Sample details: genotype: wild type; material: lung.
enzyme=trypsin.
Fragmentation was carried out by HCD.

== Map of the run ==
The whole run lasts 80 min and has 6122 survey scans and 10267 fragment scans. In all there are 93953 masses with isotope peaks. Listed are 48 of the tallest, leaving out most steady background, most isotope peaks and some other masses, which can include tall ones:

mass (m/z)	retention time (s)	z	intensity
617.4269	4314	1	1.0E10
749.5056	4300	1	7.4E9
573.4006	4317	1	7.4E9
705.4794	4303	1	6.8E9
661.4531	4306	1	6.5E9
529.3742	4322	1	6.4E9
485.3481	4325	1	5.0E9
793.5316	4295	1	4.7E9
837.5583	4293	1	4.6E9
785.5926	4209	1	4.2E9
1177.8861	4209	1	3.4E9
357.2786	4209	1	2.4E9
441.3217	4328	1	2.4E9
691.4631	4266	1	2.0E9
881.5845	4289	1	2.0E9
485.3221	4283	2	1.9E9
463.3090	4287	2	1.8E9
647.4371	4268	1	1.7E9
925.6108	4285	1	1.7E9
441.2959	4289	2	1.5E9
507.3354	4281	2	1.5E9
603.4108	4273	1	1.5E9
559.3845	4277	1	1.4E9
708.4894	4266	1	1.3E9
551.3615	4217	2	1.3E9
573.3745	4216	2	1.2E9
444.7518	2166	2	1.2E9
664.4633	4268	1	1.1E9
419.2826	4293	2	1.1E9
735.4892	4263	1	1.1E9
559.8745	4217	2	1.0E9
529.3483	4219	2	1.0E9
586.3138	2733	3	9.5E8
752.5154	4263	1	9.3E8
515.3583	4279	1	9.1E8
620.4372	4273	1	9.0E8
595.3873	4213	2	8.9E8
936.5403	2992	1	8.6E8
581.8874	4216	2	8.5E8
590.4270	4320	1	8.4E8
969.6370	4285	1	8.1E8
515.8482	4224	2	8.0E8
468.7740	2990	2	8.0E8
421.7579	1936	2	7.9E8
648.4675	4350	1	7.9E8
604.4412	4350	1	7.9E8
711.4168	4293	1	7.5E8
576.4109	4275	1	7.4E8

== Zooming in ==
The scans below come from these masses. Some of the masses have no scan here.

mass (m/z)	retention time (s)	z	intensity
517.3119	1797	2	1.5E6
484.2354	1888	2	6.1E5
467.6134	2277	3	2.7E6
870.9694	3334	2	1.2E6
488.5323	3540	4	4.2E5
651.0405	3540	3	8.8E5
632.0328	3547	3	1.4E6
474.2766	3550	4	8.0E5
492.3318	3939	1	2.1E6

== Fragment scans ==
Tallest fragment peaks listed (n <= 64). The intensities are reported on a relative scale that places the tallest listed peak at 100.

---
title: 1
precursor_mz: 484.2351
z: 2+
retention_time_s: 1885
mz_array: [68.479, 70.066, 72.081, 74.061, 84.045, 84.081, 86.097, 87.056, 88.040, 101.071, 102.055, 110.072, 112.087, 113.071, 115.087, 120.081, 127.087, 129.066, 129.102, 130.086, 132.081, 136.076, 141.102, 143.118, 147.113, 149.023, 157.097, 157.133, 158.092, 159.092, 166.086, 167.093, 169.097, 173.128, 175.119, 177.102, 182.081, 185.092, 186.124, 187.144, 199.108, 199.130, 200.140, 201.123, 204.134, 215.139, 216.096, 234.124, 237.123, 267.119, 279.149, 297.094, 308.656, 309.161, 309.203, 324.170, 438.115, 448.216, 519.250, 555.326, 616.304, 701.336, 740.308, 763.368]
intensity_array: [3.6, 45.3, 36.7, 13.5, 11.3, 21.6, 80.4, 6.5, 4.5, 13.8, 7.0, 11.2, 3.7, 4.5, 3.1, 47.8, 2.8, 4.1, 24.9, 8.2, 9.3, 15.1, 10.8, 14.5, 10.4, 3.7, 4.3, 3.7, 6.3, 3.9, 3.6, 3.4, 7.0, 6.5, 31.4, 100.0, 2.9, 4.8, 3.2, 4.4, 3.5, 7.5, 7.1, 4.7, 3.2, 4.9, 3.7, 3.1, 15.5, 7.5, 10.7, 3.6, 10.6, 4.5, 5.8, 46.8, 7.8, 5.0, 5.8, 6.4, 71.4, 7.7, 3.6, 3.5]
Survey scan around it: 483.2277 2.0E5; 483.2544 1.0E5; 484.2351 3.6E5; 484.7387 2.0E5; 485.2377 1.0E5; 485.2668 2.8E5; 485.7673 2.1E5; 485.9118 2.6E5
Sequence: [+57.0215]-FFPASADR (0.85)
Peak labels:
immonium P	70.066
immonium D	88.040
immonium R-NH3	112.087
immonium F	120.081
internal-PA-CO	141.102
y1-NH3	158.092
internal-PA	169.097
y1	175.119
a1	177.102
y4-NH3^2	216.096
y6^2	308.656
a2	324.170
y4	448.216
y5	519.250
y6	616.304
y7	763.368

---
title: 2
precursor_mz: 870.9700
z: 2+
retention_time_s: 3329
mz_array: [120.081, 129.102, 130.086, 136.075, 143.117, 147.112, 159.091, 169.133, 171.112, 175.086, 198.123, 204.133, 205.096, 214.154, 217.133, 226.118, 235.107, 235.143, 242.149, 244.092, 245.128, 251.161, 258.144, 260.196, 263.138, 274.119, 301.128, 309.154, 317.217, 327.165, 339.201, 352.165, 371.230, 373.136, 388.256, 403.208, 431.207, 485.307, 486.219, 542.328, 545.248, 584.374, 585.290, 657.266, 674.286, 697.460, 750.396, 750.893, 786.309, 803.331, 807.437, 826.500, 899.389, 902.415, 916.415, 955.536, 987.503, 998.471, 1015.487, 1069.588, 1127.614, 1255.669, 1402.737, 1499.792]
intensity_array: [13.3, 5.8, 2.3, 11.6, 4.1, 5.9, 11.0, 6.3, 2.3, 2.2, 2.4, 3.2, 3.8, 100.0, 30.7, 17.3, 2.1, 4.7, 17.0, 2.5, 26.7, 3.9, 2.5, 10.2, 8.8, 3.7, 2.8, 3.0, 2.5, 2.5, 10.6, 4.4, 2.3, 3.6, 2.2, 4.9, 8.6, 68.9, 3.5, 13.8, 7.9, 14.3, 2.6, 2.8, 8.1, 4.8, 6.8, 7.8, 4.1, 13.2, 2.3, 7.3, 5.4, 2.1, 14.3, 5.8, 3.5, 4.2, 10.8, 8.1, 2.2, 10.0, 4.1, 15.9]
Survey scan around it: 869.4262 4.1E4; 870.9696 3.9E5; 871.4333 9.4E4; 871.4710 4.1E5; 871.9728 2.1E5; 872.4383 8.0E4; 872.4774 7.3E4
Sequence: [+57.0215]-ALPFWNEEIVPQIK (0.70)
Peak labels:
immonium F	120.081
y1-H2O	129.102
y1-NH3	130.086
y1	147.112
immonium W	159.091
internal-PQ-CO	198.123
a2	214.154
internal-PF-CO	217.133
internal-PQ	226.118
b2	242.149
internal-NE	244.092
internal-PF	245.128
y2	260.196
internal-WN	301.128
b3	339.201
y3-NH3	371.230
internal-NEE	373.136
y3	388.256
internal-PFW	431.207
y4	485.307
internal-NEEI	486.219
internal-PFWN	545.248
y5	584.374
internal-PFWNE	674.286
y6	697.460
y12^2	750.396
y12^2 iso1	750.893
internal-PFWNEE	803.331
y7	826.500
y8	955.536
y9	1069.588
y10	1255.669
y11	1402.737
y12	1499.792

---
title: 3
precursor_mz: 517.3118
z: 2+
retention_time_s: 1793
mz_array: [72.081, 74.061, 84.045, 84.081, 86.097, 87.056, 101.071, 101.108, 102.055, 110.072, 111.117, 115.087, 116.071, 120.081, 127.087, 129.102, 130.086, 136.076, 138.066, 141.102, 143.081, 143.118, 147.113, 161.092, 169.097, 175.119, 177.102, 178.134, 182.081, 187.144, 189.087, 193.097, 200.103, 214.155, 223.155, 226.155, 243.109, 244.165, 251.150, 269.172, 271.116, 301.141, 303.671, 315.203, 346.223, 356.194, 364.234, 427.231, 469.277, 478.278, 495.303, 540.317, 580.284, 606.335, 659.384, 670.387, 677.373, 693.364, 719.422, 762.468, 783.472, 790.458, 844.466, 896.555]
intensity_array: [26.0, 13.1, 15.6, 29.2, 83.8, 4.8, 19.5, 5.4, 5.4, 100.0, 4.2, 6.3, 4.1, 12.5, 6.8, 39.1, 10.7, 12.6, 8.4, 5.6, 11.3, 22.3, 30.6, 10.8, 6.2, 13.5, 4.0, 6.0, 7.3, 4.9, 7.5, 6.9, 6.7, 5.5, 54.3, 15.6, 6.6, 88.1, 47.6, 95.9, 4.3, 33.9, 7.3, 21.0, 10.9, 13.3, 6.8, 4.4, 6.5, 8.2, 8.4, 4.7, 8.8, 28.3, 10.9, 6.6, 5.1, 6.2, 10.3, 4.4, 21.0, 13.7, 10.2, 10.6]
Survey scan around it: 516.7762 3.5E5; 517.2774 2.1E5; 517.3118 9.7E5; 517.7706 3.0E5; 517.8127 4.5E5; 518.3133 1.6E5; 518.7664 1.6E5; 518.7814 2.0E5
Sequence: HLLNQIAPK (0.99)
Peak labels:
immonium Q-NH3	84.045
immonium K-NH3	84.081
immonium L/I	86.097
immonium N	87.056
immonium Q	101.071
immonium K	101.108
immonium H	110.072
y1-H2O	129.102
y1-NH3	130.086
internal-AP-CO	141.102
y1	147.113
internal-AP	169.097
a2	223.155
y2-H2O	226.155
internal-NQ	243.109
y2	244.165
b2	251.150
b5^2	303.671
y3	315.203
b3-H2O	346.223
internal-LNQ	356.194
b3	364.234
internal-NQIA	427.231
internal-LLNQ	469.277
b4	478.278
b5	606.335
y6	670.387
b6	719.422
y7	783.472
b7	790.458
y8	896.555

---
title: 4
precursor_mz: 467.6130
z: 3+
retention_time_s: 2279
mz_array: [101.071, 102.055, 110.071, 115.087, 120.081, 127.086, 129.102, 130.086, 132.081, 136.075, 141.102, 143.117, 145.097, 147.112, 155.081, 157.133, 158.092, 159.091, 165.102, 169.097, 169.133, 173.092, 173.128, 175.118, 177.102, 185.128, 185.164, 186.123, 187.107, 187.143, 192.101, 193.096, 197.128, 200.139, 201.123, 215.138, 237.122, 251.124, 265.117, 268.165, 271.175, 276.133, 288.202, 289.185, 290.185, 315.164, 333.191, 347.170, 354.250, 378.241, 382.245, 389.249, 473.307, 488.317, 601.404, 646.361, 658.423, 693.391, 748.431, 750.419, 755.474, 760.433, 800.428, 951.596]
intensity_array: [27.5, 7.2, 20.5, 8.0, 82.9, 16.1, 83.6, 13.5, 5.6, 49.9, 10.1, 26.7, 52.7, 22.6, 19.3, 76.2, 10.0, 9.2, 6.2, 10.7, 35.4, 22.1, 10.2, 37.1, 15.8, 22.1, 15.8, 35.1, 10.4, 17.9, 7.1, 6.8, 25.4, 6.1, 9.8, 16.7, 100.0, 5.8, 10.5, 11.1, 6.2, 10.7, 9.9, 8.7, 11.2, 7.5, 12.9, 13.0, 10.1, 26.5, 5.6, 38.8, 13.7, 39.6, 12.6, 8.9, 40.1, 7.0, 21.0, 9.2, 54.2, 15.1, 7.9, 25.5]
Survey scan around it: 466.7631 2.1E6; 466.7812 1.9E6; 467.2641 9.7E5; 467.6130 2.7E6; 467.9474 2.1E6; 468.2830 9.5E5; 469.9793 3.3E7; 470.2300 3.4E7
Sequence: TYGKPVPGLVTLR (0.99)
Peak labels:
immonium Y	136.075
y1-NH3	158.092
y1	175.118
y3-H2O^2	186.123
a2	237.122
b2	265.117
internal-PGL	268.165
y2-NH3	271.175
y2	288.202
b6-NH3^2	315.164
y7^2	378.241
internal-GKPV	382.245
y3	389.249
y4	488.317
y5	601.404
y6	658.423
y7	755.474
b8	800.428
y9	951.596

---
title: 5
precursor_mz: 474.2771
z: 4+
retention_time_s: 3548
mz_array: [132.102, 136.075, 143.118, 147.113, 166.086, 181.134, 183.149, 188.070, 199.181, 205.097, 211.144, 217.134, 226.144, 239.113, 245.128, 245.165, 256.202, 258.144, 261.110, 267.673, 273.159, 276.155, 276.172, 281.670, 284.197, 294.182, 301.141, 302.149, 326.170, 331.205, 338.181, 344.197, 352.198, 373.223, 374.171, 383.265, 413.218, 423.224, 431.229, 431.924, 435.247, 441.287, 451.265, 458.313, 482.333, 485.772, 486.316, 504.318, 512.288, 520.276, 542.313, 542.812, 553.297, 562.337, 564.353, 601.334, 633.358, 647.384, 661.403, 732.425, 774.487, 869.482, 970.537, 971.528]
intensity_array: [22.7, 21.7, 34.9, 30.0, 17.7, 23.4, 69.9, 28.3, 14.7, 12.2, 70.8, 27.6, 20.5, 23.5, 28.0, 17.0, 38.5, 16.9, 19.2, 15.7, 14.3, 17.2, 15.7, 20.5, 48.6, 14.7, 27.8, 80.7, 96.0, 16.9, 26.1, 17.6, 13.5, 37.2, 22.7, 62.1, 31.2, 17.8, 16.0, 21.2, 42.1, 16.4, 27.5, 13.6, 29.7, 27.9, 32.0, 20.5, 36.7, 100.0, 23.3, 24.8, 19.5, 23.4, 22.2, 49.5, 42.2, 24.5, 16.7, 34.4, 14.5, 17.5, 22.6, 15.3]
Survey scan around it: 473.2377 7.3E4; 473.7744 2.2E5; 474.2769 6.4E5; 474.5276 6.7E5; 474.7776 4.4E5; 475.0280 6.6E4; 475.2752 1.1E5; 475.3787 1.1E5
Sequence: KFPLDPLITHVLPFEK (0.99)
Peak labels:
y1	147.113
y2-H2O	258.144
y2	276.155
b2	276.172
internal-PLD	326.170
internal-THV	338.181
internal-ITH	352.198
b3	373.223
internal-PFE	374.171
y3	423.224
y11^3	431.924
y7^2	435.247
internal-ITHV	451.265
y8^2	485.772
y4	520.276
y9^2	542.313
y9^2 iso1	542.812
internal-PLITH	562.337
b5	601.334
y5	633.358
y11^2	647.384
internal-PLITHV	661.403
y6	732.425
y7	869.482
y8	970.537

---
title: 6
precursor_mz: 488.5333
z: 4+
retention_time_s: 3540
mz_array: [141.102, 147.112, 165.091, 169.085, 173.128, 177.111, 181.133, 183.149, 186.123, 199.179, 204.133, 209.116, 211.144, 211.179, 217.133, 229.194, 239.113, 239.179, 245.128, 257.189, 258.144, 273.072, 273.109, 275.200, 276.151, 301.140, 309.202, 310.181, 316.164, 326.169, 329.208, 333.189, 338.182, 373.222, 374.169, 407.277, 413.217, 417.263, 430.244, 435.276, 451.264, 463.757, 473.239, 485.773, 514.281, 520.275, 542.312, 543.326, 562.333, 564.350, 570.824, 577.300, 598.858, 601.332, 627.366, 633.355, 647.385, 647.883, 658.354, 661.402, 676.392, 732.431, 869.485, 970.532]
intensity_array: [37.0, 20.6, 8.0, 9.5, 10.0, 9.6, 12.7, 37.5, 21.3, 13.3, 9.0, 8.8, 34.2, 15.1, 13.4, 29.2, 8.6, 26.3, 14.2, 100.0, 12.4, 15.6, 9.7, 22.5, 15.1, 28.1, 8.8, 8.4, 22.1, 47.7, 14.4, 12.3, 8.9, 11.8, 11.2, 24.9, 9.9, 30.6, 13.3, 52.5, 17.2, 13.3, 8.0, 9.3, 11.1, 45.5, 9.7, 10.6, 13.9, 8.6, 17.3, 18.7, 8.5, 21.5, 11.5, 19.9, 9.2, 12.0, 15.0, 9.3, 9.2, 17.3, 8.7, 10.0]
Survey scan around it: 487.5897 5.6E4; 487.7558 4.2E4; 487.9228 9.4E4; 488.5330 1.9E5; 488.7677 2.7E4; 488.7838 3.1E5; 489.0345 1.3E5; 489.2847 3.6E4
Against scan 5, this peptide measures about 57.02 Da heavier. Shared peaks include scan 5's y4, y5, y6, y7, y8, y8^2, y9^2 and y11^2. Shifted by that mass: scan 5's b2 to 333.189, b3 to 430.244, b5 to 658.354.
Sequence: [+57.0215]-KFPLDPLITHVLPFEK (0.90)
Peak labels:
y1	147.112
b1	186.123
y2-H2O	258.144
y2	276.151
b2-NH3	316.164
internal-PLD	326.169
b2	333.189
internal-THV	338.182
internal-PFE	374.169
b3-NH3	413.217
b3	430.244
internal-ITHV	451.264
internal-FPLD	473.239
y8^2	485.773
y4	520.275
y9^2	542.312
b4	543.326
internal-PLITH	562.333
y10^2	598.858
b10-H2O^2	601.332
y5	633.355
y11^2	647.385
y11^2 iso1	647.883
b5	658.354
internal-PLITHV	661.402
y6	732.431
y7	869.485
y8	970.532

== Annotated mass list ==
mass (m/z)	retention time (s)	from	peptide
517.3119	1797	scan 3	HLLNQIAPK
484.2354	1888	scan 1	[+57.0215]-FFPASADR
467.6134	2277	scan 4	TYGKPVPGLVTLR
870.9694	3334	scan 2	[+57.0215]-ALPFWNEEIVPQIK (uncertain)
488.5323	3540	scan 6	[+57.0215]-KFPLDPLITHVLPFEK
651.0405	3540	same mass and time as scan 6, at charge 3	[+57.0215]-KFPLDPLITHVLPFEK
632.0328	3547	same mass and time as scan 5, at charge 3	KFPLDPLITHVLPFEK
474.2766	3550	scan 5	KFPLDPLITHVLPFEK
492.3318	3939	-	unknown